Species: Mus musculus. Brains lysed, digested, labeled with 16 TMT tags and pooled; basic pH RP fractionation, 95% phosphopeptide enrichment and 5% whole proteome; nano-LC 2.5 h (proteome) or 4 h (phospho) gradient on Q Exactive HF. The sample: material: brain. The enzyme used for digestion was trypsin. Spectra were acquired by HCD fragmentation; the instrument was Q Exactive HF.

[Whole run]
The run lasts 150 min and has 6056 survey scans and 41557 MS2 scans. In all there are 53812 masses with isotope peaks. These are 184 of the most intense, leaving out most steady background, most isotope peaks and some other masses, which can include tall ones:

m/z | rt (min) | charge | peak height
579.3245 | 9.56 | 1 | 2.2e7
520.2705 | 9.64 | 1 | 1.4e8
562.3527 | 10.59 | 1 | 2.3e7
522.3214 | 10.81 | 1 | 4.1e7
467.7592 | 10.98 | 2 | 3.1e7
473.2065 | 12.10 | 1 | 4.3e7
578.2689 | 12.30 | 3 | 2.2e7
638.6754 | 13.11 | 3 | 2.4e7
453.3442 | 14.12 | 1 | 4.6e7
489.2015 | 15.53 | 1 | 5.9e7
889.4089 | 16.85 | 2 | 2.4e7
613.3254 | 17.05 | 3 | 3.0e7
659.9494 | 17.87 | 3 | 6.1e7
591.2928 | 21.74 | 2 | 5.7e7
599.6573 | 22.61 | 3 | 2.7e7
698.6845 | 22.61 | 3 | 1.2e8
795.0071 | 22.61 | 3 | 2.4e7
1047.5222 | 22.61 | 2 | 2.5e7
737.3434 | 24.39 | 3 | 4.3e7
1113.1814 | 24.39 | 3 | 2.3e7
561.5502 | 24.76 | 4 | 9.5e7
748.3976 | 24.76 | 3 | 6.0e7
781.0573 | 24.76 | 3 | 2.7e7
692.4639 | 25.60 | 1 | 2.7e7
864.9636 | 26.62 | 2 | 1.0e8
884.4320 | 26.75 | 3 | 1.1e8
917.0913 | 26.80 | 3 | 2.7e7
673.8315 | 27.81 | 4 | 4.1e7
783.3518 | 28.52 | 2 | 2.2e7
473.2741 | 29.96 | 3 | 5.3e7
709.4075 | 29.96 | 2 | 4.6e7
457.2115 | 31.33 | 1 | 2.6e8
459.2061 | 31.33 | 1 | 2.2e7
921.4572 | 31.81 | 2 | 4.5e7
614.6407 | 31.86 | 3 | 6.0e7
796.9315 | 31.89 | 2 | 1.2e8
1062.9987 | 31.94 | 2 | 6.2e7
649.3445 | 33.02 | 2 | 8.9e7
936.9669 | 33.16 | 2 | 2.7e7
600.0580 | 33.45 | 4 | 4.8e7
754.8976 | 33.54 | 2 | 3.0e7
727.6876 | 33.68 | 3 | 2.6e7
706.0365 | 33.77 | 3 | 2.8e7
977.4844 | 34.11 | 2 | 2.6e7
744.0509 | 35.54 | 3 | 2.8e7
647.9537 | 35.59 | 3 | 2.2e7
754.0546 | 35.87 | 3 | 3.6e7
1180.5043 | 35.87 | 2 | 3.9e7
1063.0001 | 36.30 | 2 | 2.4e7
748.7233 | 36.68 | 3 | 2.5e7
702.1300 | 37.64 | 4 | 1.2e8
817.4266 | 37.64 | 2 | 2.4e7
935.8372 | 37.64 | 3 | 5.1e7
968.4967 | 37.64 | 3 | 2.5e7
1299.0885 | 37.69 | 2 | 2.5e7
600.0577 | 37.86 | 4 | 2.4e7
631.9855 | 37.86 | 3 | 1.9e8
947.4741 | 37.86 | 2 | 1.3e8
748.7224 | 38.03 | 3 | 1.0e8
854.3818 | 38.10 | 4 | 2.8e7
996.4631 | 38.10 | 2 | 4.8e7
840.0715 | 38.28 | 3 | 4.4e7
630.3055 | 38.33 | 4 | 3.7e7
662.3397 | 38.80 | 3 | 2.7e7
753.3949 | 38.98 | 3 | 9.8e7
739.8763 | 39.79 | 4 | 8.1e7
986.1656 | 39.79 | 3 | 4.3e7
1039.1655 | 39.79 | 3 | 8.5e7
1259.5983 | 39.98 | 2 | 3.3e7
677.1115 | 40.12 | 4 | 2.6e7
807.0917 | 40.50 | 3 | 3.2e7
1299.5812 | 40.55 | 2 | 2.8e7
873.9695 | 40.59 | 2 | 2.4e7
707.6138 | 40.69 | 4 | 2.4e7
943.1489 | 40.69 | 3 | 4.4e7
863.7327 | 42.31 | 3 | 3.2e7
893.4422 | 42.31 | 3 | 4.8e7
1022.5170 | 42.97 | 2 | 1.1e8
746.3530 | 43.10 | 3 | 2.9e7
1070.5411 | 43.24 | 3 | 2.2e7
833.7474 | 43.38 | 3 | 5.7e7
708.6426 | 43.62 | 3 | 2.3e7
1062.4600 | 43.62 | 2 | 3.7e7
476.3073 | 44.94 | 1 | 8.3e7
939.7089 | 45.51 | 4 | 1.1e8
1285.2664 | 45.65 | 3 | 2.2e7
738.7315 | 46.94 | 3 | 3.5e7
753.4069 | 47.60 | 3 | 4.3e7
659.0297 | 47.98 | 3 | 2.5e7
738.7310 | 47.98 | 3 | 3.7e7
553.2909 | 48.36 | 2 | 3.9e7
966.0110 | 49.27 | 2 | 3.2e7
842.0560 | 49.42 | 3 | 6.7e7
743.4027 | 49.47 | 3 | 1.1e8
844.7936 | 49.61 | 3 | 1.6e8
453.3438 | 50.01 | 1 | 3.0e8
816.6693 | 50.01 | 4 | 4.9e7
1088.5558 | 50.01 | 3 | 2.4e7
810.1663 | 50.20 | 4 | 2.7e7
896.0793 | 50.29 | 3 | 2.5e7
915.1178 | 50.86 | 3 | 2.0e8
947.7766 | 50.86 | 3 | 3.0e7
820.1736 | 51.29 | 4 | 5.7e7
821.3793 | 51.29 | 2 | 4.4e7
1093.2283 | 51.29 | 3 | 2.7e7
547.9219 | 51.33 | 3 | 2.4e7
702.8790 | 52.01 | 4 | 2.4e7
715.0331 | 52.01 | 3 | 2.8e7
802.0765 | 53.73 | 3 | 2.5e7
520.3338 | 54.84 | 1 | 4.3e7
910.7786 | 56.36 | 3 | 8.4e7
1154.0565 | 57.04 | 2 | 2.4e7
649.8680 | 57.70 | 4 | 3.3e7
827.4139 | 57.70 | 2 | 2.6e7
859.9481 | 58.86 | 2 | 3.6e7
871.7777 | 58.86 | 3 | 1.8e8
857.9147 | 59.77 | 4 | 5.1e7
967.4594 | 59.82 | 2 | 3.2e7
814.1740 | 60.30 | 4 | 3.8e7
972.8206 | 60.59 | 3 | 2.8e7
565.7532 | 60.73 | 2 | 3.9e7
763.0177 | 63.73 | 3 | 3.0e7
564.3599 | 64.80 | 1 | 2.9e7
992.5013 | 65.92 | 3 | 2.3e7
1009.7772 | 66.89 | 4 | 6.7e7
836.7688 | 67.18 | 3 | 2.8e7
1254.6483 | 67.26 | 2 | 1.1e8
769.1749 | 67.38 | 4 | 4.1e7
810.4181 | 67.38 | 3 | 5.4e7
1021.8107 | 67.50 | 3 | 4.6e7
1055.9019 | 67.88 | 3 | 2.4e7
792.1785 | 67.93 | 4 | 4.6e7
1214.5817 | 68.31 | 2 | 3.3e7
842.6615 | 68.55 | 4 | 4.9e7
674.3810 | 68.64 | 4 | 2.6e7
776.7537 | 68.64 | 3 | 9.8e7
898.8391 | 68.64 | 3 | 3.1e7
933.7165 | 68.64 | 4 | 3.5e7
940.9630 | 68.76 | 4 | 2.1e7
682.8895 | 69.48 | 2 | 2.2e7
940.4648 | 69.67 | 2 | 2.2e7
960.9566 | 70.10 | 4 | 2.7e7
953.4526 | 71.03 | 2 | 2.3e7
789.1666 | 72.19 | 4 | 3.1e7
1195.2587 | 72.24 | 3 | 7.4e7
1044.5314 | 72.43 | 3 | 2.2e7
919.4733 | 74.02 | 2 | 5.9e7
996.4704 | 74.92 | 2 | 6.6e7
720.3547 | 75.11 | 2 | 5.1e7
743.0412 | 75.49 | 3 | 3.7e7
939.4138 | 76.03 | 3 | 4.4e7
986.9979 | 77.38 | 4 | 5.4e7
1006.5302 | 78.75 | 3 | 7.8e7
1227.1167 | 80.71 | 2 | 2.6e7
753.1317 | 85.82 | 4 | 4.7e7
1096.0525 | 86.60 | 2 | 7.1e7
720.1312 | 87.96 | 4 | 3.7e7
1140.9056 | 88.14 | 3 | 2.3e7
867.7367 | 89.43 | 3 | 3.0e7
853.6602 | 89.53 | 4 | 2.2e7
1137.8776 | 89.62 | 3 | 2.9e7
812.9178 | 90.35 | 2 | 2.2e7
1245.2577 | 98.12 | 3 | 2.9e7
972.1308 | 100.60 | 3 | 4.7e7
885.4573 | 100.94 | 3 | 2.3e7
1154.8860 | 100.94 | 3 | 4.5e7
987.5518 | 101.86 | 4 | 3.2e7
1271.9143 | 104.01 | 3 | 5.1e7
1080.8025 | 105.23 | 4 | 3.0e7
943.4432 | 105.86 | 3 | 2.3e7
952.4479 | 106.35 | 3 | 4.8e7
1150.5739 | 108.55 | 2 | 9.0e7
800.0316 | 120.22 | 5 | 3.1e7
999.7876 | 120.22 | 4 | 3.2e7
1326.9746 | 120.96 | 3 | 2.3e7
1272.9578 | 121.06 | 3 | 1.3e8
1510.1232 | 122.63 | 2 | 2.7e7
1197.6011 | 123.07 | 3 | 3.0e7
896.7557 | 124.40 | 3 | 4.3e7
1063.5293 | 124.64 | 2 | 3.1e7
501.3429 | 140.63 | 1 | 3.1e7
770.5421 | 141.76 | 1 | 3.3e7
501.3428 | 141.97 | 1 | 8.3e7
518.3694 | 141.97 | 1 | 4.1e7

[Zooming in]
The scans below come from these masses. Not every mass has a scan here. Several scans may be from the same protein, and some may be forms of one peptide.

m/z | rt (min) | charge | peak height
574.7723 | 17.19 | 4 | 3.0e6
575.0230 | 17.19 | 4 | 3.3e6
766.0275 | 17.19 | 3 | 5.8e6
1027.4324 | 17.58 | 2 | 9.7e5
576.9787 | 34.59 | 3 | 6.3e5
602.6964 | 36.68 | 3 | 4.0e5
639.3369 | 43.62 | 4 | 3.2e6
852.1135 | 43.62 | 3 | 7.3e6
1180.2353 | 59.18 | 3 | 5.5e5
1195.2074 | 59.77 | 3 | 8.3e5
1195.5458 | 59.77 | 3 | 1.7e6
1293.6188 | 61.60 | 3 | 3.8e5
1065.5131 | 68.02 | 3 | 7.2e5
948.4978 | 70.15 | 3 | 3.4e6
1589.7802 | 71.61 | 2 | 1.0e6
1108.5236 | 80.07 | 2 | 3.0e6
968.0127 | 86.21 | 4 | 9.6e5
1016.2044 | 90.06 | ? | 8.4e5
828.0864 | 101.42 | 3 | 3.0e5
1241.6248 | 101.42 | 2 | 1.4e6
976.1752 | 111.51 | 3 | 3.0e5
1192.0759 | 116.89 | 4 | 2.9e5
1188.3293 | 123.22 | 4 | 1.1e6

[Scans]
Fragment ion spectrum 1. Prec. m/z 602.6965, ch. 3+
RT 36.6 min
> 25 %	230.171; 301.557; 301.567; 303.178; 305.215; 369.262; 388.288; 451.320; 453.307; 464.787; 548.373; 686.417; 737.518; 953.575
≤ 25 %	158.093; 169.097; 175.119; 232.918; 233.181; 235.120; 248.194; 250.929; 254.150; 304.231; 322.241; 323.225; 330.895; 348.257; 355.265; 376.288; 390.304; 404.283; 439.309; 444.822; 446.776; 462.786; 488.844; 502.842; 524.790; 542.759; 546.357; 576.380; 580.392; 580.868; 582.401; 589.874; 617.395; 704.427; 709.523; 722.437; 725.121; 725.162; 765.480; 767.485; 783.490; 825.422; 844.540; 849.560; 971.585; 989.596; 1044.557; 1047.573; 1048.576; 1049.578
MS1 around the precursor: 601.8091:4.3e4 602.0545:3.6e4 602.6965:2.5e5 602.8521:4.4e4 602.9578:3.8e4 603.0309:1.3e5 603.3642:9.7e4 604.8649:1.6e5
Sequence: [TMTpro]-K[TMTpro]PAVSS[Phospho]PK[TMTpro]
Conf.: 0.98
Assignments: intact tag = 305.215; b1^2+ = 369.262; y1 = 451.320; b3^2+ = 453.307; b4^2+ = 502.842; b5^2+ = 546.357; y2 = 548.373; b6-98^2+ = 580.868; y3-98 = 617.395; y4-98 = 704.427; a1 = 709.523; b1 = 737.518; y7-98 = 971.585

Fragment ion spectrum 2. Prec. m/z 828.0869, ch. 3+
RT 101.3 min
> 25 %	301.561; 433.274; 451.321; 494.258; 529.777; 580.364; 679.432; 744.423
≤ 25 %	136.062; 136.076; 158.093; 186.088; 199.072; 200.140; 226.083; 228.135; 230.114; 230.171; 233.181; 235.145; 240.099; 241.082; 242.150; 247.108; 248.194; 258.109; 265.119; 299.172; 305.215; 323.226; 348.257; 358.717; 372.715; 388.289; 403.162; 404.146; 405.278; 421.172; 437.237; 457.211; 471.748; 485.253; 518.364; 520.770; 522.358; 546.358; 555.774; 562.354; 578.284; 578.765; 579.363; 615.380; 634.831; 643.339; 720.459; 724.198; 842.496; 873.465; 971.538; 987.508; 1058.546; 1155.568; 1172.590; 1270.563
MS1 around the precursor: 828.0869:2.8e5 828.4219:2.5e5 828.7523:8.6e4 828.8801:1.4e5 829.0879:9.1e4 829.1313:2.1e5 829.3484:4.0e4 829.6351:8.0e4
Sequence: [TMTpro]-QLS[Phospho]EENANLQEYVEK[TMTpro]
Conf.: 0.99
Assignments: imm. Y = 136.076; internal NA-28 = 158.093; internal NA = 186.088; internal NL-28 = 200.140; internal NL = 228.135; internal QE-28 = 230.114; internal QE-18 = 240.099; internal LQ = 242.150; internal QE = 258.109; internal ANL = 299.172; intact tag = 305.215; internal QEY-18 = 403.162; a1 = 405.278; internal QEY = 421.172; b1 = 433.274; y1 = 451.321; a2 = 518.364; b2 = 546.358; y2-18 = 562.354; y2 = 580.364; b3-98 = 615.380; y3 = 679.432; b4-98 = 744.423; y4 = 842.496; b5-98 = 873.465; y5 = 971.538; b6-98 = 987.508; b7-98 = 1058.546; b8-98 = 1172.590; b8 = 1270.563

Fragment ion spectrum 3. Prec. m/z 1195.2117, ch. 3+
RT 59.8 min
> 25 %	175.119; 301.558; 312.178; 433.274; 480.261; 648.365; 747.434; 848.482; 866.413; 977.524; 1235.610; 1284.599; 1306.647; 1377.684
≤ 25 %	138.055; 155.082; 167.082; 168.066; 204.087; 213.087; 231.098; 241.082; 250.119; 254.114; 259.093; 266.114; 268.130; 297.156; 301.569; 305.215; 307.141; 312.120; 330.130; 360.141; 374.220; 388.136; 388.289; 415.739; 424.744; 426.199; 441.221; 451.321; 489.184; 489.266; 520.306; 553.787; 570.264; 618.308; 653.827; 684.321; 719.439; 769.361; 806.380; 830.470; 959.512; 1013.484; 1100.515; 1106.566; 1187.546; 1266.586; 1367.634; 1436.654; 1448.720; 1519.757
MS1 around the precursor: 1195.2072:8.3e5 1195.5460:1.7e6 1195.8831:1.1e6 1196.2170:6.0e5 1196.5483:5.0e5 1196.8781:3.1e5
Sequence: [TMTpro]-QSQVTEEEAAAAQTEGPST[Phospho]PSSFPAQEEHR
Conf.: 0.98
Assignments: internal GP = 155.082; y1 = 175.119; internal TE-18 = 213.087; internal TE = 231.098; internal EE-18 = 241.082; internal EE = 259.093; internal PAQ = 297.156; intact tag = 305.215; internal EEA-18 = 312.120; y2 = 312.178; internal EEA = 330.130; internal TEE = 360.141; internal EEE = 388.136; internal PAQE = 426.199; b1 = 433.274; y3 = 441.221; internal TEEE = 489.184; b2 = 520.306; y4 = 570.264; b3 = 648.365; y12-98^2+ = 684.321; a4 = 719.439; b4 = 747.434; y6 = 769.361; b5-18 = 830.470; b5 = 848.482; y7 = 866.413; b6-18 = 959.512; b6 = 977.524; y8 = 1013.484; y9 = 1100.515; b7 = 1106.566; y10 = 1187.546; b8 = 1235.610; y11-18 = 1266.586; y11 = 1284.599; b9 = 1306.647; y12-98 = 1367.634; b10 = 1377.684; b11 = 1448.720; b12 = 1519.757

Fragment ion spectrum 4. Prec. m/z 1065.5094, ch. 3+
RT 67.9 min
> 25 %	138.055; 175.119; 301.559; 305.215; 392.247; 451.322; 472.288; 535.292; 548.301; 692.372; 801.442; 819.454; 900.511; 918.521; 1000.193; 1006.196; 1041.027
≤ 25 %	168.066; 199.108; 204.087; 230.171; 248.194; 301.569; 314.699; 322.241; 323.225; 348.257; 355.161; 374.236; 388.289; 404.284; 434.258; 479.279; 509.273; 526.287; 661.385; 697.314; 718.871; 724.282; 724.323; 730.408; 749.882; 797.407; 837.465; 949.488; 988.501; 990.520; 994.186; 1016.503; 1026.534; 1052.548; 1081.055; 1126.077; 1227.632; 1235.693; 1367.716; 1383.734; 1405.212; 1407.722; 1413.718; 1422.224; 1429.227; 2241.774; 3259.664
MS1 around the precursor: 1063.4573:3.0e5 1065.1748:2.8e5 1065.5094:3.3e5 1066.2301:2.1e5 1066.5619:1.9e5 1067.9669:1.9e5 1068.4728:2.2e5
Sequence: [TMTpro]-SSS[Phospho]ISAVPSS[Phospho]QSLDSVQPEQSRPVTR via the M+1 peak
Conf.: 0.25
Alternatives: [TMTpro]-SSS[Phospho]ISAVPS[Phospho]SQSLDSVQPEQSRPVTR via the M+1 peak (prob. 0.20); [TMTpro]-SSS[Phospho]ISAVPSSQS[Phospho]LDSVQPEQSRPVTR via the M+1 peak (prob. 0.20); [TMTpro]-SSSIS[Phospho]AVPSS[Phospho]QSLDSVQPEQSRPVTR via the M+1 peak (prob. 0.05)
Too few site-determining ions to place the modification firmly.
Assignments (best match): y1 = 175.119; intact tag = 305.215; y5^2+ = 314.699; internal QPE = 355.161; b1 = 392.247; y4 = 472.288; b2 = 479.279; y9-18^2+ = 526.287; y9^2+ = 535.292; b3-98 = 548.301; b4-98 = 661.385; y12^2+ = 692.372; y13^2+ = 749.882; b6-98 = 819.454; b7-98 = 918.521; a7 = 988.501; b7 = 1016.503; y9-17 = 1052.548; y12 = 1383.734

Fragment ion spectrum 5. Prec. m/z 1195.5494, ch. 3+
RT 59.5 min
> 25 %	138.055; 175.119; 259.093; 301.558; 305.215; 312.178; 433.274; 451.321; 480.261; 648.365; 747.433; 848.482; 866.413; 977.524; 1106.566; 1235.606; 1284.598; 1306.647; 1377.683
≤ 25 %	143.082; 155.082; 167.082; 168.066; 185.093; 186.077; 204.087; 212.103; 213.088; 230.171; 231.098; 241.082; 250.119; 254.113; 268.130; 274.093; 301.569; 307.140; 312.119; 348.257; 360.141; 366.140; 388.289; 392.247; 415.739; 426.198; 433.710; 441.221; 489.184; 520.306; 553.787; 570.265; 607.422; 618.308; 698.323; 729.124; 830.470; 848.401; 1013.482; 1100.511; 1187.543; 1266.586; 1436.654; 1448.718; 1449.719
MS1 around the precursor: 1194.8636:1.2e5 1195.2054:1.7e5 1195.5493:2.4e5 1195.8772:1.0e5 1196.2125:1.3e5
Sequence: [TMTpro]-QSQVTEEEAAAAQTEGPST[Phospho]PSSFPAQEEHR via the M+1 peak
Conf.: 0.75
Alternatives: [TMTpro]-QSQVTEEEAAAAQTEGPS[Phospho]TPSSFPAQEEHR via the M+1 peak (prob. 0.15); [TMTpro]-QSQVTEEEAAAAQT[Phospho]EGPSTPSSFPAQEEHR via the M+1 peak (prob. 0.05)
Too few site-determining ions to place the modification firmly.
Assignments (best match): internal AA = 143.082; internal GP = 155.082; internal PS-18 = 167.082; y1 = 175.119; internal PS = 185.093; internal TE-18 = 213.088; internal TE = 231.098; internal EE-18 = 241.082; internal EE = 259.093; intact tag = 305.215; y2 = 312.178; internal TEE = 360.141; internal PAQE = 426.198; b1 = 433.274; y7^2+ = 433.710; y3 = 441.221; internal TEEE = 489.184; b2 = 520.306; y4 = 570.265; b3 = 648.365; y5 = 698.323; b4 = 747.433; b5-18 = 830.470; y7-18 = 848.401; b5 = 848.482; y7 = 866.413; b6 = 977.524; y8 = 1013.482; y9 = 1100.511; b7 = 1106.566; y10 = 1187.543; b8 = 1235.606; y11-18 = 1266.586; y11 = 1284.598; b9 = 1306.647; b10 = 1377.683; b11 = 1448.718; b11 isotope = 1449.719

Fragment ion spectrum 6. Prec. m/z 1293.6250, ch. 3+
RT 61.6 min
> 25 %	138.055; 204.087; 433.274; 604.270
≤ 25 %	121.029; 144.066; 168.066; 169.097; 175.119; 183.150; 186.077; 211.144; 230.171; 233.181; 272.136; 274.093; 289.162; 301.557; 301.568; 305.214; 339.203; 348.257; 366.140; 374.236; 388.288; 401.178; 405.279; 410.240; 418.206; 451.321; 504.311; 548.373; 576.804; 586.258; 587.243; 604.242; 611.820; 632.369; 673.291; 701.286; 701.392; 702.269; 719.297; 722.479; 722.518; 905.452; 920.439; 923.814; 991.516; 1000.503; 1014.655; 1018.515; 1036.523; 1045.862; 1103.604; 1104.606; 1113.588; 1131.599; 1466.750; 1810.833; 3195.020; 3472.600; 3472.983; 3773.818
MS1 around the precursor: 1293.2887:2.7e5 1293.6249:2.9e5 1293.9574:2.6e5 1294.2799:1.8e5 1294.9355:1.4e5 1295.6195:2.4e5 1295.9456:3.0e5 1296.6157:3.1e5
Sequence: [TMTpro]-QAQS[Phospho]STEIPLQAESGQGTEEEAAK[TMTpro]DGEENR via the M+1 peak
Conf.: 0.35
Alternatives: [TMTpro]-QAQSSTEIPLQAES[Phospho]GQGTEEEAAK[TMTpro]DGEENR via the M+1 peak (prob. 0.20); [TMTpro]-QAQSSTEIPLQAESGQGT[Phospho]EEEAAK[TMTpro]DGEENR via the M+1 peak (prob. 0.15); [TMTpro]-QAQSST[Phospho]EIPLQAESGQGTEEEAAK[TMTpro]DGEENR via the M+1 peak (prob. 0.10)
Too few site-determining ions to place the modification firmly.
Assignments (best match): y1 = 175.119; internal IP-28 = 183.150; internal IP = 211.144; y2-17 = 272.136; y2 = 289.162; intact tag = 305.214; internal PLQ = 339.203; y3-17 = 401.178; a1 = 405.279; internal PLQA = 410.240; y3 = 418.206; b1 = 433.274; b2 = 504.311; y5-18 = 586.258; y5-17 = 587.243; y5 = 604.270; y8^2+ = 611.820; b3 = 632.369; y6-18 = 701.286; b4-98 = 701.392; y6-17 = 702.269; y6 = 719.297; b7-98 = 1018.515; b8-98 = 1131.599

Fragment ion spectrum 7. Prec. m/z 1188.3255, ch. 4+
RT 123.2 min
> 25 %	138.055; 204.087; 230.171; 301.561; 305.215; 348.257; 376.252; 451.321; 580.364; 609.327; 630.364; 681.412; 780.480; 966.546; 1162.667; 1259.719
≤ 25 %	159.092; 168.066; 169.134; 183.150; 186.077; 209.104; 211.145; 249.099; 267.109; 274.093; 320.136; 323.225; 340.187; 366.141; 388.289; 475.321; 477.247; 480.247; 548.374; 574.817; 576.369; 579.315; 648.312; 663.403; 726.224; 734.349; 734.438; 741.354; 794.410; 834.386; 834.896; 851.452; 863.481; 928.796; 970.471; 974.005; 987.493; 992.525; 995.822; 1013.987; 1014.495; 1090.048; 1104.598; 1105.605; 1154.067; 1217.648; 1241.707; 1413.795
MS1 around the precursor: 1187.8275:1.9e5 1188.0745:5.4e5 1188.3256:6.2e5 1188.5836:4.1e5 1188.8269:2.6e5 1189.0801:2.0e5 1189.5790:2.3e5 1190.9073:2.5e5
Sequence: [TMTpro]-AVTSAEERS[Phospho]PSWISASMTEPLEHAEGVAT[Phospho]PPVGEVTEK[TMTpro] via the M+2 peak
Conf.: 0.75
Alternatives: [TMTpro]-AVTSAEERS[Phospho]PS[Phospho]WISASMTEPLEHAEGVATPPVGEVTEK[TMTpro] via the M+2 peak (prob. 0.15)
Too few site-determining ions to place the modification firmly.
Assignments (best match): imm. W = 159.092; internal PL-28 = 183.150; internal HA = 209.104; internal PL = 211.145; internal EH-18 = 249.099; internal EH = 267.109; intact tag = 305.215; internal EPL = 340.187; a1 = 348.257; b1 = 376.252; y1 = 451.321; b2 = 475.321; internal PLEH = 477.247; internal PPVGE = 480.247; a3 = 548.374; b8^2+ = 574.817; b3 = 576.369; internal PPVGEV = 579.315; y2 = 580.364; b9-98^2+ = 609.327; y9^2+ = 630.364; b4 = 663.403; y3 = 681.412; b5 = 734.438; b11-18^2+ = 741.354; y4 = 780.480; b12-98^2+ = 794.410; b12-18^2+ = 834.386; b6 = 863.481; y6 = 966.546; b7 = 992.525; b16-17^2+ = 1013.987; b16-17^2+ isotope = 1014.495; b19-98^2+ = 1154.067; y8 = 1162.667; b9-98 = 1217.648; y9-18 = 1241.707; y9 = 1259.719; y11-98 = 1413.795

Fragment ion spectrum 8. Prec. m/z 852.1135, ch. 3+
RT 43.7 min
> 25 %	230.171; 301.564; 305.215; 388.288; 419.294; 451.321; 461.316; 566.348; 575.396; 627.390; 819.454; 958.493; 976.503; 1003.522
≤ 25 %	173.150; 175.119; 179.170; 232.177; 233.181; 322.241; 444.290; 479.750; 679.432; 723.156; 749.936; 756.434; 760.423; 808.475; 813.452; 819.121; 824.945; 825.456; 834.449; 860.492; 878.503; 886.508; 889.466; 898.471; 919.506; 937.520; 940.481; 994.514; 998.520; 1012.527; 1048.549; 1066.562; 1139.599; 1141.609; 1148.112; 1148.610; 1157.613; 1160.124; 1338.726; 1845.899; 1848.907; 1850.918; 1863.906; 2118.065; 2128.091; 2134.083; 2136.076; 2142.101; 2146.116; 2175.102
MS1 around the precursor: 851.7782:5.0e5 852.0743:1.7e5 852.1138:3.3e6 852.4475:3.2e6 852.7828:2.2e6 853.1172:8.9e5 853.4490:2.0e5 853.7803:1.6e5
Sequence: [TMTpro]-RPS[Phospho]ESDK[TMTpro]EEELDK[TMTpro]
Conf.: 0.75
Alternatives: [TMTpro]-RPSES[Phospho]DK[TMTpro]EEELDK[TMTpro] (prob. 0.25)
Too few site-determining ions to place the modification firmly.
Assignments (best match): intact tag = 305.215; y1 = 451.321; b1 = 461.316; b6-98^2+ = 479.750; y2 = 566.348; b3-98 = 627.390; y3 = 679.432; y7^2+ = 749.936; b4-98 = 756.434; b8-98^2+ = 760.423; y4 = 808.475; precursor-98^3+ = 819.454; b9-98^2+ = 824.945; b10-98^2+ = 889.466; y5-18 = 919.506; y5 = 937.520; b6-98 = 958.493; y12-98^2+ = 998.520; b12-98^2+ = 1003.522; y6-18 = 1048.549; y6 = 1066.562

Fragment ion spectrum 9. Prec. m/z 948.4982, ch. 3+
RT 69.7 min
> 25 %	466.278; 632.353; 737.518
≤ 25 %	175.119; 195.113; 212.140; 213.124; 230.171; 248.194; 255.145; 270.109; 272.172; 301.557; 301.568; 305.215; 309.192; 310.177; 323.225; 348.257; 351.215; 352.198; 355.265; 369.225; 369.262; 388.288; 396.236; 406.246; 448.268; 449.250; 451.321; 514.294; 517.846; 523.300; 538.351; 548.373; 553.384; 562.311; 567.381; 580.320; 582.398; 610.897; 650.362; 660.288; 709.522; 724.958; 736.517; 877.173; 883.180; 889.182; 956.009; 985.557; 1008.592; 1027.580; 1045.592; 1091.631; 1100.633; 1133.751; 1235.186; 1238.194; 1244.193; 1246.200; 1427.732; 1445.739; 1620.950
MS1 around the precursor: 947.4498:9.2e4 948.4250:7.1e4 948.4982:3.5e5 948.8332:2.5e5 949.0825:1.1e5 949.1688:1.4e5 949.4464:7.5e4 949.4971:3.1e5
Sequence: [TMTpro]-K[TMTpro]PLSVS[Phospho]PSTDGLRSPS[Phospho]PPPR
Conf.: 0.25
Alternatives: [TMTpro]-K[TMTpro]PLSVSPS[Phospho]TDGLRSPS[Phospho]PPPR (prob. 0.20); [TMTpro]-K[TMTpro]PLSVSPST[Phospho]DGLRSPS[Phospho]PPPR (prob. 0.20); [TMTpro]-K[TMTpro]PLSVS[Phospho]PSTDGLRS[Phospho]PSPPPR (prob. 0.10)
Too few site-determining ions to place the modification firmly.
Assignments (best match): y1 = 175.119; internal PP = 195.113; y2-17 = 255.145; y2 = 272.172; intact tag = 305.215; y3-18 = 351.215; y3-17 = 352.198; y3 = 369.225; b1^2+ = 369.262; y4-18 = 448.268; y4-17 = 449.250; y4 = 466.278; b4^2+ = 517.846; y10-98^2+ = 523.300; b5^2+ = 567.381; y6-98 = 632.353; a1 = 709.522; b1 = 737.518; b14-98^2+ = 1008.592; y10-98 = 1045.592; b5 = 1133.751; y14-98 = 1445.739

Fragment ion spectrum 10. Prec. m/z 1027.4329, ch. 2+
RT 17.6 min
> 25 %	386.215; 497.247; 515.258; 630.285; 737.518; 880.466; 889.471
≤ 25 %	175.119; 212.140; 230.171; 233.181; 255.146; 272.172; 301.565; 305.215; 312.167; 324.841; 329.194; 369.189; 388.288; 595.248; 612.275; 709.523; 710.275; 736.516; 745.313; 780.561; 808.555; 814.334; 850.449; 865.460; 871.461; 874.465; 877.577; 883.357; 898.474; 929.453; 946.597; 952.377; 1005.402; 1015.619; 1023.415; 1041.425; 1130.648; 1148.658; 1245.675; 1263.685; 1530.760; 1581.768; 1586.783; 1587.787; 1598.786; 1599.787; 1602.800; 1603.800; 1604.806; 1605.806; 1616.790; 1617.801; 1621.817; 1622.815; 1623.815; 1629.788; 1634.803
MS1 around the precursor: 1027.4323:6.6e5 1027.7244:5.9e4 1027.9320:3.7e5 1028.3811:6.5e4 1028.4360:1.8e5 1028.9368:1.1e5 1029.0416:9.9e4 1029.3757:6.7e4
Sequence: [TMTpro]-K[TMTpro]AS[Phospho]S[Phospho]S[Phospho]DDEGGPR
Conf.: 0.99
Assignments: y1 = 175.119; y2-17 = 255.146; y2 = 272.172; intact tag = 305.215; y3-17 = 312.167; y3 = 329.194; y4-17 = 369.189; y4 = 386.215; y5-18 = 497.247; y5 = 515.258; y6-18 = 612.275; y6 = 630.285; a1 = 709.523; b1 = 737.518; y7 = 745.313; a2 = 780.561; b2 = 808.555; y8-98 = 814.334; b3-98 = 877.577

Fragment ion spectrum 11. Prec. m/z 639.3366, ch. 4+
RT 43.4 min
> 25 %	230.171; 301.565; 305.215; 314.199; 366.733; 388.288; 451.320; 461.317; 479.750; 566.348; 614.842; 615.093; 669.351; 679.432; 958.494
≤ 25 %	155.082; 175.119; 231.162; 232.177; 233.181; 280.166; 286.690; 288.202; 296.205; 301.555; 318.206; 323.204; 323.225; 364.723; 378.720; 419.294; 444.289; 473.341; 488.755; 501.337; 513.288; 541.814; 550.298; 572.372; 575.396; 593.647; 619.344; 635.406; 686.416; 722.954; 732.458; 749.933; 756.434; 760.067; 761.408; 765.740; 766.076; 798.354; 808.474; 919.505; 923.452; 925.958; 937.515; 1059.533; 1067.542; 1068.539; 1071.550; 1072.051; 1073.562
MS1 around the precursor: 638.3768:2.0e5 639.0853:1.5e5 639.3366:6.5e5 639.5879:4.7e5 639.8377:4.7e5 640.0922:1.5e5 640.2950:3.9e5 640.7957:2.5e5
Sequence: [TMTpro]-RPS[Phospho]ESDK[TMTpro]EEELDK[TMTpro]
Conf.: 0.95
Assignments: b1^2+ = 231.162; intact tag = 305.215; b3-98^2+ = 314.199; b4-98^2+ = 378.720; y1 = 451.320; b1 = 461.317; b6-98^2+ = 479.750; y2 = 566.348; precursor-98^4+ = 614.842; precursor-98^4+ isotope = 615.093; y3 = 679.432; y7^2+ = 749.933; b4-98 = 756.434; y4 = 808.474; y5-18 = 919.505; y5 = 937.515; b6-98 = 958.494

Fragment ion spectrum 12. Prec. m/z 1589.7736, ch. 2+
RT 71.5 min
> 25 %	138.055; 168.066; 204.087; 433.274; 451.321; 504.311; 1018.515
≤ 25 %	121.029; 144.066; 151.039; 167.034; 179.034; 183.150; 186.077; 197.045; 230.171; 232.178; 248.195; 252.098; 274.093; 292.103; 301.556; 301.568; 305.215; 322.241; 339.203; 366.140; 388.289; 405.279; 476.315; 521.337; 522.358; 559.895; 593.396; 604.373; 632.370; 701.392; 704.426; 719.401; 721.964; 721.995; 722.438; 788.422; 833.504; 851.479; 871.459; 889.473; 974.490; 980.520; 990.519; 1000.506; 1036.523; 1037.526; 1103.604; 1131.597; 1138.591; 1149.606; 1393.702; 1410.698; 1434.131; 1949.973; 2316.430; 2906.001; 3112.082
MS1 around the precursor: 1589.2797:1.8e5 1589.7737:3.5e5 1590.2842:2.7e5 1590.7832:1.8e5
Sequence: [TMTpro]-QAQSSTEIPLQAES[Phospho]GQGTEEEAAK[TMTpro] via the M+1 peak
Conf.: 0.30
Alternatives: [TMTpro]-QAQSS[Phospho]TEIPLQAESGQGTEEEAAK[TMTpro] via the M+1 peak (prob. 0.20); [TMTpro]-QAQSSTEIPLQAES[Phospho]GQ[Deamidated]GTEEEAAK[TMTpro] (prob. 0.15); [TMTpro]-QAQSSTEIPLQ[Deamidated]AES[Phospho]GQGTEEEAAK[TMTpro] (prob. 0.15)
Assignments (best match): intact tag = 305.215; internal PLQ = 339.203; a1 = 405.279; b1 = 433.274; y1 = 451.321; a2 = 476.315; b2 = 504.311; y2 = 522.358; y3 = 593.396; a3 = 604.373; b3 = 632.370; b4-18 = 701.392; y4-18 = 704.426; b4 = 719.401; y4 = 722.438; b5-18 = 788.422; y5 = 851.479; b6-18 = 889.473; y6 = 980.520; b7-18 = 1018.515; b7 = 1036.523; b7 isotope = 1037.526; b8-18 = 1131.597; y8 = 1138.591; b8 = 1149.606

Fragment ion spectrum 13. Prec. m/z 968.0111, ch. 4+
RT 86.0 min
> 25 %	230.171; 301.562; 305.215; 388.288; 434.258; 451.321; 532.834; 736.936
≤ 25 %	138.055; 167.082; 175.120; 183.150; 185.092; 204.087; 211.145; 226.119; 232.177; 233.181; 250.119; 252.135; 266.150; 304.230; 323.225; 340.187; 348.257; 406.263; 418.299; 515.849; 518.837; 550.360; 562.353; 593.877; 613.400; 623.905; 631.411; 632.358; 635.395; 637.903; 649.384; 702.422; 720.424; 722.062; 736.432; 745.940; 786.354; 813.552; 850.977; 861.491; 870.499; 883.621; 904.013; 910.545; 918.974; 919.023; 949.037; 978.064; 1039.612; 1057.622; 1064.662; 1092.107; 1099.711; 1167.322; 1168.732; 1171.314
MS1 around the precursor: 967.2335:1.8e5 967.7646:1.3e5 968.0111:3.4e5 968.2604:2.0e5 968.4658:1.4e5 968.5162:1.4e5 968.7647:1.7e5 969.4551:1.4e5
Sequence: [TMTpro]-EPTK[TMTpro]PLES[Phospho]PTSPVSNETTSS[Phospho]FK[TMTpro]K[TMTpro] via the M+1 peak
Conf.: 0.50
Alternatives: [TMTpro]-EPTK[TMTpro]PLESPTS[Phospho]PVSNETTSS[Phospho]FK[TMTpro]K[TMTpro] via the M+1 peak (prob. 0.20); [TMTpro]-EPTK[TMTpro]PLESPTSPVS[Phospho]NETTSS[Phospho]FK[TMTpro]K[TMTpro] via the M+1 peak (prob. 0.05); [TMTpro]-EPTK[TMTpro]PLESPTSPVSNET[Phospho]TSS[Phospho]FK[TMTpro]K[TMTpro] via the M+1 peak (prob. 0.05)
Too few site-determining ions to place the modification firmly.
Assignments (best match): intact tag = 305.215; internal PLE = 340.187; a1 = 406.263; b1 = 434.258; y1 = 451.321; y3^2+ = 515.849; b4^2+ = 532.834; y4-98^2+ = 550.360; y5-98^2+ = 593.877; internal PTK[TMTpro]-18 = 613.400; internal PTK[TMTpro] = 631.411; b3 = 632.358; b6^2+ = 637.903; b7^2+ = 702.422; b8-98^2+ = 736.936; y2 = 883.621; b4 = 1064.662; y4-98 = 1099.711

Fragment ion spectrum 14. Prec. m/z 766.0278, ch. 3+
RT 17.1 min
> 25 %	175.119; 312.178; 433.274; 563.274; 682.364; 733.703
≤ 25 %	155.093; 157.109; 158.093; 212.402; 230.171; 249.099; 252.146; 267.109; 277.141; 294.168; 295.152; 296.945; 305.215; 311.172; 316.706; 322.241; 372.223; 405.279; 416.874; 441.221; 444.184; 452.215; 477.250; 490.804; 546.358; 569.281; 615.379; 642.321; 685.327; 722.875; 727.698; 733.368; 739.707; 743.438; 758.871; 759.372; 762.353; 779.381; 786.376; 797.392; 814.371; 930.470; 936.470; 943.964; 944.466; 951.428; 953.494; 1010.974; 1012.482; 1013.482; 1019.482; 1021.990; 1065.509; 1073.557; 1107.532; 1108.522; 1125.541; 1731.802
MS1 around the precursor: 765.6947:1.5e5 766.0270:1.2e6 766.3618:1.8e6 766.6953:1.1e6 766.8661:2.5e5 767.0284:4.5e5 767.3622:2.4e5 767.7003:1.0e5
Sequence: [TMTpro]-QLS[Phospho]QQSDGDRDLQEHR
Conf.: 0.90
Alternatives: [TMTpro]-QLSQQS[Phospho]DGDRDLQEHR (prob. 0.05)
Too few site-determining ions to place the modification firmly.
Assignments (best match): y1-18 = 157.109; y1-17 = 158.093; y1 = 175.119; internal EH-18 = 249.099; internal EH = 267.109; y2-18 = 294.168; y2-17 = 295.152; intact tag = 305.215; y2 = 312.178; a1 = 405.279; b1 = 433.274; y3 = 441.221; internal DGDR = 444.184; y7^2+ = 477.250; b2 = 546.358; y9^2+ = 563.274; y4 = 569.281; b3-98 = 615.379; y5 = 682.364; precursor-98^3+ = 733.368; precursor-98^3+ isotope = 733.703; b4-98 = 743.438; b11-98^2+ = 758.871; b11-98^2+ isotope = 759.372; y6-18 = 779.381; y6 = 797.392; y7-17 = 936.470; b14-98^2+ = 943.964; b14-98^2+ isotope = 944.466; y7 = 953.494; b7-98 = 1073.557; y9-18 = 1107.532; y9-17 = 1108.522; y9 = 1125.541

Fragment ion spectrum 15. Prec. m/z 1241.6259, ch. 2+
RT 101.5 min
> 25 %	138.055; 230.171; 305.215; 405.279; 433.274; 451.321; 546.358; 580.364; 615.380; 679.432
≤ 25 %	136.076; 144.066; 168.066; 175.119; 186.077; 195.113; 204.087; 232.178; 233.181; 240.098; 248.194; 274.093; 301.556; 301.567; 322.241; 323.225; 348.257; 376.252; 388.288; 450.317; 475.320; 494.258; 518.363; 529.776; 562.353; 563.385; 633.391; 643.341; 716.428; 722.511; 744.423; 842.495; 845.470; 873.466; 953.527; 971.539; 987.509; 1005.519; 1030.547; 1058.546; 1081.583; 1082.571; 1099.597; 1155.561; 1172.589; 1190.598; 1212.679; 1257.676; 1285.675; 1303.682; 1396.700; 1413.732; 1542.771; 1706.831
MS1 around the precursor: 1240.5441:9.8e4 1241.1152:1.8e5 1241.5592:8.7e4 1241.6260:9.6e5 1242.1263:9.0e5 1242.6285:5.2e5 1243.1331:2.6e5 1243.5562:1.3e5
The same neutral mass as scan 2, in a different charge state and at about the same time. Shared peaks include scan 2's b1, b2, y1, y2, y3, y4 and y5.
Sequence: [TMTpro]-QLS[Phospho]EENANLQEYVEK[TMTpro]
Conf.: 0.99
Assignments: imm. Y = 136.076; intact tag = 305.215; a1 = 405.279; b1 = 433.274; y1 = 451.321; a2 = 518.363; b2 = 546.358; y2-18 = 562.353; y2 = 580.364; b3-98 = 615.380; y3 = 679.432; b4-98 = 744.423; y4 = 842.495; b5-98 = 873.466; y5-18 = 953.527; y5 = 971.539; b6-98 = 987.509; b7-98 = 1058.546; y6-18 = 1081.583; y6-17 = 1082.571; y6 = 1099.597; b8-98 = 1172.589; y7 = 1212.679; b9-98 = 1285.675; b10-98 = 1413.732; b11-98 = 1542.771

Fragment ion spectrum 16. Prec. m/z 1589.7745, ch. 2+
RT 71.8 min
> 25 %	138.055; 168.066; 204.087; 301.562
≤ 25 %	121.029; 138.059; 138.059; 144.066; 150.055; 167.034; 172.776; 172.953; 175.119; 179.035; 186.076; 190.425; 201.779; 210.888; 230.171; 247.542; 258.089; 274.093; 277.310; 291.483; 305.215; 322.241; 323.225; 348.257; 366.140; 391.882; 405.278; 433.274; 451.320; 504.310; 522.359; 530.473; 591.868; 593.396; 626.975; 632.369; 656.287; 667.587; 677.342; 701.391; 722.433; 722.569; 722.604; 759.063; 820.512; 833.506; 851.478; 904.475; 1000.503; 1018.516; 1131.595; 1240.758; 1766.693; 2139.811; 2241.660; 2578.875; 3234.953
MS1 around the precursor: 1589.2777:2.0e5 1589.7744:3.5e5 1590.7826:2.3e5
Sequence: [TMTpro]-QAQS[Phospho]STEIPLQAESGQGTEEEAAK[TMTpro] via the M+1 peak
Conf.: 0.45
Alternatives: [TMTpro]-QAQS[Phospho]STEIPLQ[Deamidated]AESGQGTEEEAAK[TMTpro] (prob. 0.10); [TMTpro]-QAQS[Phospho]STEIPLQAESGQ[Deamidated]GTEEEAAK[TMTpro] (prob. 0.10); [TMTpro]-QAQSS[Phospho]TEIPLQAESGQGTEEEAAK[TMTpro] via the M+1 peak (prob. 0.05)
Assignments (best match): intact tag = 305.215; a1 = 405.278; b1 = 433.274; y1 = 451.320; b2 = 504.310; y2 = 522.359; y3 = 593.396; b3 = 632.369; b4-98 = 701.391; y4 = 722.433; y5 = 851.478; b7-98 = 1018.516; b8-98 = 1131.595

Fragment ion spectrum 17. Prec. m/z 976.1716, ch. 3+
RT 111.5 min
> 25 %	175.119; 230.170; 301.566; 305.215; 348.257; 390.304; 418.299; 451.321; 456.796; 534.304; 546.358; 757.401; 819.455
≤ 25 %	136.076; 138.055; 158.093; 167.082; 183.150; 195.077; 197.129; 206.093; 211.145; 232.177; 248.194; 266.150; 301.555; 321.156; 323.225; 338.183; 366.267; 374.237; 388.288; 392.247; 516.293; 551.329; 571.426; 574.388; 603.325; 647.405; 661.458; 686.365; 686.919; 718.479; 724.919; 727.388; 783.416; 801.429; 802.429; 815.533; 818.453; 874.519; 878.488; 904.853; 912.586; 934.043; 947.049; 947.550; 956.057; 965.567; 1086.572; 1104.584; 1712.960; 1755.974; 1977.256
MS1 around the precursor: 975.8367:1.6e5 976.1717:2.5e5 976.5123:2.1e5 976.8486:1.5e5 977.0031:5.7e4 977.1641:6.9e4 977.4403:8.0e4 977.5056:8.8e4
Sequence: [TMTpro]-LQTGDPTSPIK[TMTpro]LS[Phospho]PTS[Phospho]PVYR via the M+1 peak
Conf.: 0.95
Assignments: imm. Y = 136.076; y1-17 = 158.093; y1 = 175.119; internal PI-28 = 183.150; internal PV = 197.129; internal PI = 211.145; intact tag = 305.215; y2-17 = 321.156; y2 = 338.183; a1 = 390.304; b1 = 418.299; y4-18 = 516.293; y4 = 534.304; b2 = 546.358; y5-98 = 603.325; b3 = 647.405; b5-17 = 802.429; b5 = 819.455; b8-18 = 1086.572; b8 = 1104.584

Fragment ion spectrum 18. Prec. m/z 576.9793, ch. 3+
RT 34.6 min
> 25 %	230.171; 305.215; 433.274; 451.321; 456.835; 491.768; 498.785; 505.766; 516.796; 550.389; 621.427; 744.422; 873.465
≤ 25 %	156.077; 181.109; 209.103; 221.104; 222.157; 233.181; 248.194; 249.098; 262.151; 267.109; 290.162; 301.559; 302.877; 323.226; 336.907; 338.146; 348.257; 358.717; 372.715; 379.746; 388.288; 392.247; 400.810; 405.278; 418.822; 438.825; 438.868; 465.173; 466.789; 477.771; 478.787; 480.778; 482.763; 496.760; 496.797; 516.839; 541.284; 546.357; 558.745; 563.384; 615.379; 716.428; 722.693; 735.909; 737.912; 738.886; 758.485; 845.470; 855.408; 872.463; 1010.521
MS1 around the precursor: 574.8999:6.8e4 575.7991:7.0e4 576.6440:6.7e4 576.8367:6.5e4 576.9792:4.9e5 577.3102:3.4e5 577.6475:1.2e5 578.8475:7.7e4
Sequence: [TMTpro]-QLS[Phospho]EEHAVK[TMTpro]
Conf.: 0.99
Assignments: internal HA-28 = 181.109; internal HA = 209.103; internal EH-18 = 249.098; internal EH = 267.109; intact tag = 305.215; internal EHA = 338.146; y4^2+ = 379.746; a1 = 405.278; b1 = 433.274; y1 = 451.321; b6-98^2+ = 505.766; b7-98^2+ = 541.284; b2 = 546.357; y2 = 550.389; b3-98 = 615.379; y3 = 621.427; b4-98 = 744.422; y4 = 758.485; b5-98 = 873.465; b6-98 = 1010.521

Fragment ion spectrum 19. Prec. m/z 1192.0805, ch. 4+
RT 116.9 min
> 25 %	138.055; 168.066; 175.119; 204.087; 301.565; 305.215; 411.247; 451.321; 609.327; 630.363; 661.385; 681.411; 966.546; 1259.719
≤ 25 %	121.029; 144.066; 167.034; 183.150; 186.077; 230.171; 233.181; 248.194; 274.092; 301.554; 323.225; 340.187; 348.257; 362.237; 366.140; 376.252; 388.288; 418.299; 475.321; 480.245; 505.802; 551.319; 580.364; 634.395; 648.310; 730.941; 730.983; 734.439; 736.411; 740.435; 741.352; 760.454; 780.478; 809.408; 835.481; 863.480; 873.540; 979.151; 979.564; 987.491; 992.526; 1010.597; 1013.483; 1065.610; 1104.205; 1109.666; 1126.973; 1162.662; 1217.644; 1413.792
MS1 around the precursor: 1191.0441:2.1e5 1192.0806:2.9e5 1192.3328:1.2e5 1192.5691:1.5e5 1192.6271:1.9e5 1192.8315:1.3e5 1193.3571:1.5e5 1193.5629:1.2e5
Sequence: [TMTpro]-AVTSAEERS[Phospho]PS[Phospho]WISASM[Oxidation]TEPLEHAEGVATPPVGEVTEK[TMTpro] via the M+1 peak
Conf.: 0.65
Alternatives: [TMTpro]-AVTSAEERS[Phospho]PSWIS[Phospho]ASM[Oxidation]TEPLEHAEGVATPPVGEVTEK[TMTpro] via the M+1 peak (prob. 0.10); [TMTpro]-AVTSAEERS[Phospho]PSWISAS[Phospho]M[Oxidation]TEPLEHAEGVATPPVGEVTEK[TMTpro] via the M+1 peak (prob. 0.10)
Too few site-determining ions to place the modification firmly.
Assignments (best match): intact tag = 305.215; internal EPL = 340.187; a1 = 348.257; b1 = 376.252; y1 = 451.321; b2 = 475.321; internal PPVGE = 480.245; y2 = 580.364; b9-98^2+ = 609.327; y9^2+ = 630.363; y3 = 681.411; b5 = 734.439; b11-98^2+ = 741.352; y4 = 780.478; a6 = 835.481; b6 = 863.480; y6 = 966.546; b7 = 992.526; b16-98^2+ = 1013.483; y7 = 1065.610; y8 = 1162.662; b9-98 = 1217.644; y9 = 1259.719; y11-18 = 1413.792

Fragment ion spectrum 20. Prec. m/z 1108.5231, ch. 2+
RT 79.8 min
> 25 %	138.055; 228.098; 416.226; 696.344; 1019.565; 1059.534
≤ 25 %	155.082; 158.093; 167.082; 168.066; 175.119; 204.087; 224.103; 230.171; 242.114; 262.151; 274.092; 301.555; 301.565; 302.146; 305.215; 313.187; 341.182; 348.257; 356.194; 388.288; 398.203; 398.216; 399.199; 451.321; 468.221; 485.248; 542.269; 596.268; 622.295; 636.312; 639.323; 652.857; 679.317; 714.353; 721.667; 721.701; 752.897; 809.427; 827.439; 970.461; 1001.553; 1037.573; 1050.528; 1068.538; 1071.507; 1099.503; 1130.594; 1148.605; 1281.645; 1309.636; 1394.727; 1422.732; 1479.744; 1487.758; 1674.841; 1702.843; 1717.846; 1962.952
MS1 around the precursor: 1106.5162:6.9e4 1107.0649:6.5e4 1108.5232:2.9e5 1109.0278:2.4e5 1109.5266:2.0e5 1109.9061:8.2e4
Sequence: [Acetyl]-ANLGSEAEREPLLGPGS[Phospho]PGSR
Conf.: 0.99
Assignments: internal GP = 155.082; y1-17 = 158.093; y1 = 175.119; internal PGS-18 = 224.103; b2 = 228.098; internal PGS = 242.114; y2 = 262.151; y3-17 = 302.146; a3 = 313.187; b3 = 341.182; b4 = 398.203; y4-18 = 398.216; y4-17 = 399.199; y4 = 416.226; y5-98 = 485.248; y6-98 = 542.269; b6-18 = 596.268; y7-98 = 639.323; y13-98^2+ = 652.857; y8-98 = 696.344; y15-98^2+ = 752.897; y9-98 = 809.427; b9 = 970.461; y11-98 = 1019.565; precursor-98^2+ = 1059.534; a10 = 1071.507; b10 = 1099.503; y12-98 = 1148.605; a12 = 1281.645; b12 = 1309.636; a13 = 1394.727; b13 = 1422.732; b14 = 1479.744; b17-98 = 1702.843

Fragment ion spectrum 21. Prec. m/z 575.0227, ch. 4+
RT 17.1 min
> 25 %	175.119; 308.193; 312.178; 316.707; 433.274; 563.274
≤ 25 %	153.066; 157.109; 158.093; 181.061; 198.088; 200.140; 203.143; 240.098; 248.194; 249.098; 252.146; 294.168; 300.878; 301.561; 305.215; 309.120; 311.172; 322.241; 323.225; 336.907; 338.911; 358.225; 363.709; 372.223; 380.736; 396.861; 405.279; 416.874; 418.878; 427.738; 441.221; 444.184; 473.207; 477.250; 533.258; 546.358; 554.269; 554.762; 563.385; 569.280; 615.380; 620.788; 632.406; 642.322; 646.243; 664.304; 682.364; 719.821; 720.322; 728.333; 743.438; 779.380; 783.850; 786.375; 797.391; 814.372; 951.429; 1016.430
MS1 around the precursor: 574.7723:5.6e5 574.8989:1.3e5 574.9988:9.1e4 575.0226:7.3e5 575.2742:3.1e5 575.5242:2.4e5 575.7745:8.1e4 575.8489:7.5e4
Sequence: [TMTpro]-QLS[Phospho]QQSDGDRDLQEHR via the M+1 peak
Conf.: 0.99
Assignments: y1-18 = 157.109; y1-17 = 158.093; y1 = 175.119; y2-18 = 294.168; intact tag = 305.215; y2 = 312.178; a1 = 405.279; b1 = 433.274; y3 = 441.221; internal DGDR = 444.184; y7^2+ = 477.250; b2 = 546.358; y9-18^2+ = 554.269; y9-17^2+ = 554.762; y9^2+ = 563.274; y4 = 569.280; b3-98 = 615.380; y10^2+ = 620.788; y11^2+ = 664.304; y5 = 682.364; y12-17^2+ = 719.821; y12-17^2+ isotope = 720.322; y12^2+ = 728.333; b4-98 = 743.438; y6-18 = 779.380; y13-17^2+ = 783.850; y6 = 797.391

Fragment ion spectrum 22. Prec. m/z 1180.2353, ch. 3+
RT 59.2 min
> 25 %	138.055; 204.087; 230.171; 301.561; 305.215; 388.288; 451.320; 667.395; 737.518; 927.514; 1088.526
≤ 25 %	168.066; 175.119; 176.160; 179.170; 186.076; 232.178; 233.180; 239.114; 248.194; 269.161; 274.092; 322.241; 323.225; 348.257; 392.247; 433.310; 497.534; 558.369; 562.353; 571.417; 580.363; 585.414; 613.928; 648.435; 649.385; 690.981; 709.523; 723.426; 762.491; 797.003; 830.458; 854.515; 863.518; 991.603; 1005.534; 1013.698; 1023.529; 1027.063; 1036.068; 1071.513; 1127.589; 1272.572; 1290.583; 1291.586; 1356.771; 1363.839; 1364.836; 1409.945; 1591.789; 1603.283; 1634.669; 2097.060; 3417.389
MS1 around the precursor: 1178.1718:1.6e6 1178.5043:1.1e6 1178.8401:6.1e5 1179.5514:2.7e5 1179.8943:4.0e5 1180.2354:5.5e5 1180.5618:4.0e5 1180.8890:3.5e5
Sequence: [+304.2071]-K[+304.2071]K[+304.2071]GS[+79.9663]LDSDNDDS[+79.9663]DC[+58.0055]PYSEK[+304.2071] via the M+1 peak
Conf.: 0.45
Alternatives: [+304.2071]-K[+304.2071]K[+304.2071]GS[+79.9663]LDS[+79.9663]DNDDSDC[+58.0055]PYSEK[+304.2071] via the M+1 peak (prob. 0.45)
Too few site-determining ions to place the modification firmly.
Assignments (best match): intact tag = 305.215; y1-18 = 433.310; y1 = 451.320; y2-18 = 562.353; y2 = 580.363; b2^2+ = 585.414; b3^2+ = 613.928; b4-98^2+ = 648.435; y3-18 = 649.385; y3 = 667.395; a1 = 709.523; b1 = 737.518; b6-98^2+ = 762.491; y4 = 830.458; b8-98^2+ = 863.518; y5 = 927.514; y6 = 1088.526; y8-98 = 1272.572

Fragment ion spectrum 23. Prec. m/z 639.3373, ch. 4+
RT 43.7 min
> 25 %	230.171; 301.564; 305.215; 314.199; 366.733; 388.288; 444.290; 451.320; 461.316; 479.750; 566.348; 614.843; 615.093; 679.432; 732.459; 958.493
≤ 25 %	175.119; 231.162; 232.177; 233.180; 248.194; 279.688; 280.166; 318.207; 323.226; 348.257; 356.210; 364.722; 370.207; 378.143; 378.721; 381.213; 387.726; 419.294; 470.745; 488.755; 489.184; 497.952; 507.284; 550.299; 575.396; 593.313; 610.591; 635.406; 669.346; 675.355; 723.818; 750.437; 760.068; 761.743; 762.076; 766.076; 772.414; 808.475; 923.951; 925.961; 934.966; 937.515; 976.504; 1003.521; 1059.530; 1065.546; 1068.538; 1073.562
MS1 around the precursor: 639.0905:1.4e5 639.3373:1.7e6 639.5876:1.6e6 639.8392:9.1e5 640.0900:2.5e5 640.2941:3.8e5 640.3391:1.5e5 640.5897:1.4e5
The same precursor as scan 11 and at about the same time. Recurring here: that scan's b1, b1^2+, y1, y2, y3, y4 and y5.
Sequence: [TMTpro]-RPS[Phospho]ESDK[TMTpro]EEELDK[TMTpro]
Conf.: 0.95
Assignments: b1^2+ = 231.162; b2^2+ = 279.688; intact tag = 305.215; b3-98^2+ = 314.199; b4-98^2+ = 378.721; y1 = 451.320; b1 = 461.316; b6-98^2+ = 479.750; y2 = 566.348; precursor-98^4+ = 614.843; precursor-98^4+ isotope = 615.093; y3 = 679.432; y4 = 808.475; y5 = 937.515; b6-98 = 958.493; b12-98^2+ = 1003.521

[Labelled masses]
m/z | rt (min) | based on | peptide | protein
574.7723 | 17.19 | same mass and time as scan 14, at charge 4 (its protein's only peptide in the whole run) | [TMTpro]-QLS[Phospho]QQSDGDRDLQEHR (site uncertain) | Exoc8 (rests on one peptide)
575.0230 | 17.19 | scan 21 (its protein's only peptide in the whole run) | [TMTpro]-QLS[Phospho]QQSDGDRDLQEHR via the M+1 peak | Exoc8 (rests on one peptide)
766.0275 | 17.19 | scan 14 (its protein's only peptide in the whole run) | [TMTpro]-QLS[Phospho]QQSDGDRDLQEHR (site uncertain) | Exoc8 (rests on one peptide)
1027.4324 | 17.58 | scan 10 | [TMTpro]-K[TMTpro]AS[Phospho]S[Phospho]S[Phospho]DDEGGPR | Akap12
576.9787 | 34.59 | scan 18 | [TMTpro]-QLS[Phospho]EEHAVK[TMTpro] | Mtus2
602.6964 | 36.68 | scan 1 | [TMTpro]-K[TMTpro]PAVSS[Phospho]PK[TMTpro] | Mtus2
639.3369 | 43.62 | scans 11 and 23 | [TMTpro]-RPS[Phospho]ESDK[TMTpro]EEELDK[TMTpro] | Akap12
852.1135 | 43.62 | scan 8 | [TMTpro]-RPS[Phospho]ESDK[TMTpro]EEELDK[TMTpro] (site uncertain) | Akap12
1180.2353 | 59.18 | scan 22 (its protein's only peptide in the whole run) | [+304.2071]-K[+304.2071]K[+304.2071]GS[+79.9663]LDSDNDDS[+79.9663]DC[+58.0055]PYSEK[+304.2071] via the M+1 peak (site uncertain) | Slc4a4 (rests on one peptide)
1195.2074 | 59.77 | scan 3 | [TMTpro]-QSQVTEEEAAAAQTEGPST[Phospho]PSSFPAQEEHR | Akap12
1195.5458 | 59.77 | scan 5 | [TMTpro]-QSQVTEEEAAAAQTEGPST[Phospho]PSSFPAQEEHR via the M+1 peak (site uncertain) | Akap12
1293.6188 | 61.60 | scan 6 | [TMTpro]-QAQS[Phospho]STEIPLQAESGQGTEEEAAK[TMTpro]DGEENR via the M+1 peak (only a guess) | Akap12, if the peptide is right
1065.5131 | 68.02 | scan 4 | [TMTpro]-SSS[Phospho]ISAVPSS[Phospho]QSLDSVQPEQSRPVTR via the M+1 peak (only a guess) | Mtus2, if the peptide is right
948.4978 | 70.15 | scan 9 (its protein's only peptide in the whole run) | [TMTpro]-K[TMTpro]PLSVS[Phospho]PSTDGLRSPS[Phospho]PPPR (only a guess) | Sorbs2 (or a close relative), if the peptide is right (rests on one peptide)
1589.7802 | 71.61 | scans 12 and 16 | [TMTpro]-QAQS[Phospho]STEIPLQAESGQGTEEEAAK[TMTpro] via the M+1 peak (only a guess) | Akap12, if the peptide is right
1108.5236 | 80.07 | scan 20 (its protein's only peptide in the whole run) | [Acetyl]-ANLGSEAEREPLLGPGS[Phospho]PGSR | Mfsd8 (rests on one peptide)
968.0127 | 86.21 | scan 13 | [TMTpro]-EPTK[TMTpro]PLES[Phospho]PTSPVSNETTSS[Phospho]FK[TMTpro]K[TMTpro] via the M+1 peak (site uncertain) | Akap12
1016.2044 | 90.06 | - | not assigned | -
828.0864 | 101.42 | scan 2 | [TMTpro]-QLS[Phospho]EENANLQEYVEK[TMTpro] | Mtus2
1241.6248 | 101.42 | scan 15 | [TMTpro]-QLS[Phospho]EENANLQEYVEK[TMTpro] | Mtus2
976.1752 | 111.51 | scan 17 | [TMTpro]-LQTGDPTSPIK[TMTpro]LS[Phospho]PTS[Phospho]PVYR via the M+1 peak | Mtus2
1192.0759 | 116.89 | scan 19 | [TMTpro]-AVTSAEERS[Phospho]PS[Phospho]WISASM[Oxidation]TEPLEHAEGVATPPVGEVTEK[TMTpro] via the M+1 peak (site uncertain) | Akap12
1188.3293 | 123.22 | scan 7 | [TMTpro]-AVTSAEERS[Phospho]PSWISASMTEPLEHAEGVAT[Phospho]PPVGEVTEK[TMTpro] via the M+2 peak (site uncertain) | Akap12

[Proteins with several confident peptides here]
- Scans 1, 2, 15, 17 and 18: 4 peptides of Microtubule-associated tumor suppressor candidate 2 homolog (Mtus2, Q3UHD3). These scans cover residues 107-115, 933-940, 1284-1298 and 1317-1336 of its 1353 residues. Scan 4 may belong here too.
- Scans 3, 5, 7, 8, 10, 11, 12, 13, 19 and 23: 6 peptides of A-kinase anchor protein 12 (Akap12, Q9WTQ5). These scans cover residues 231-254, 263-285, 611-623, 680-691, 882-919 and 1173-1202 of its 1684 residues. Scans 6 and 16 may belong here too.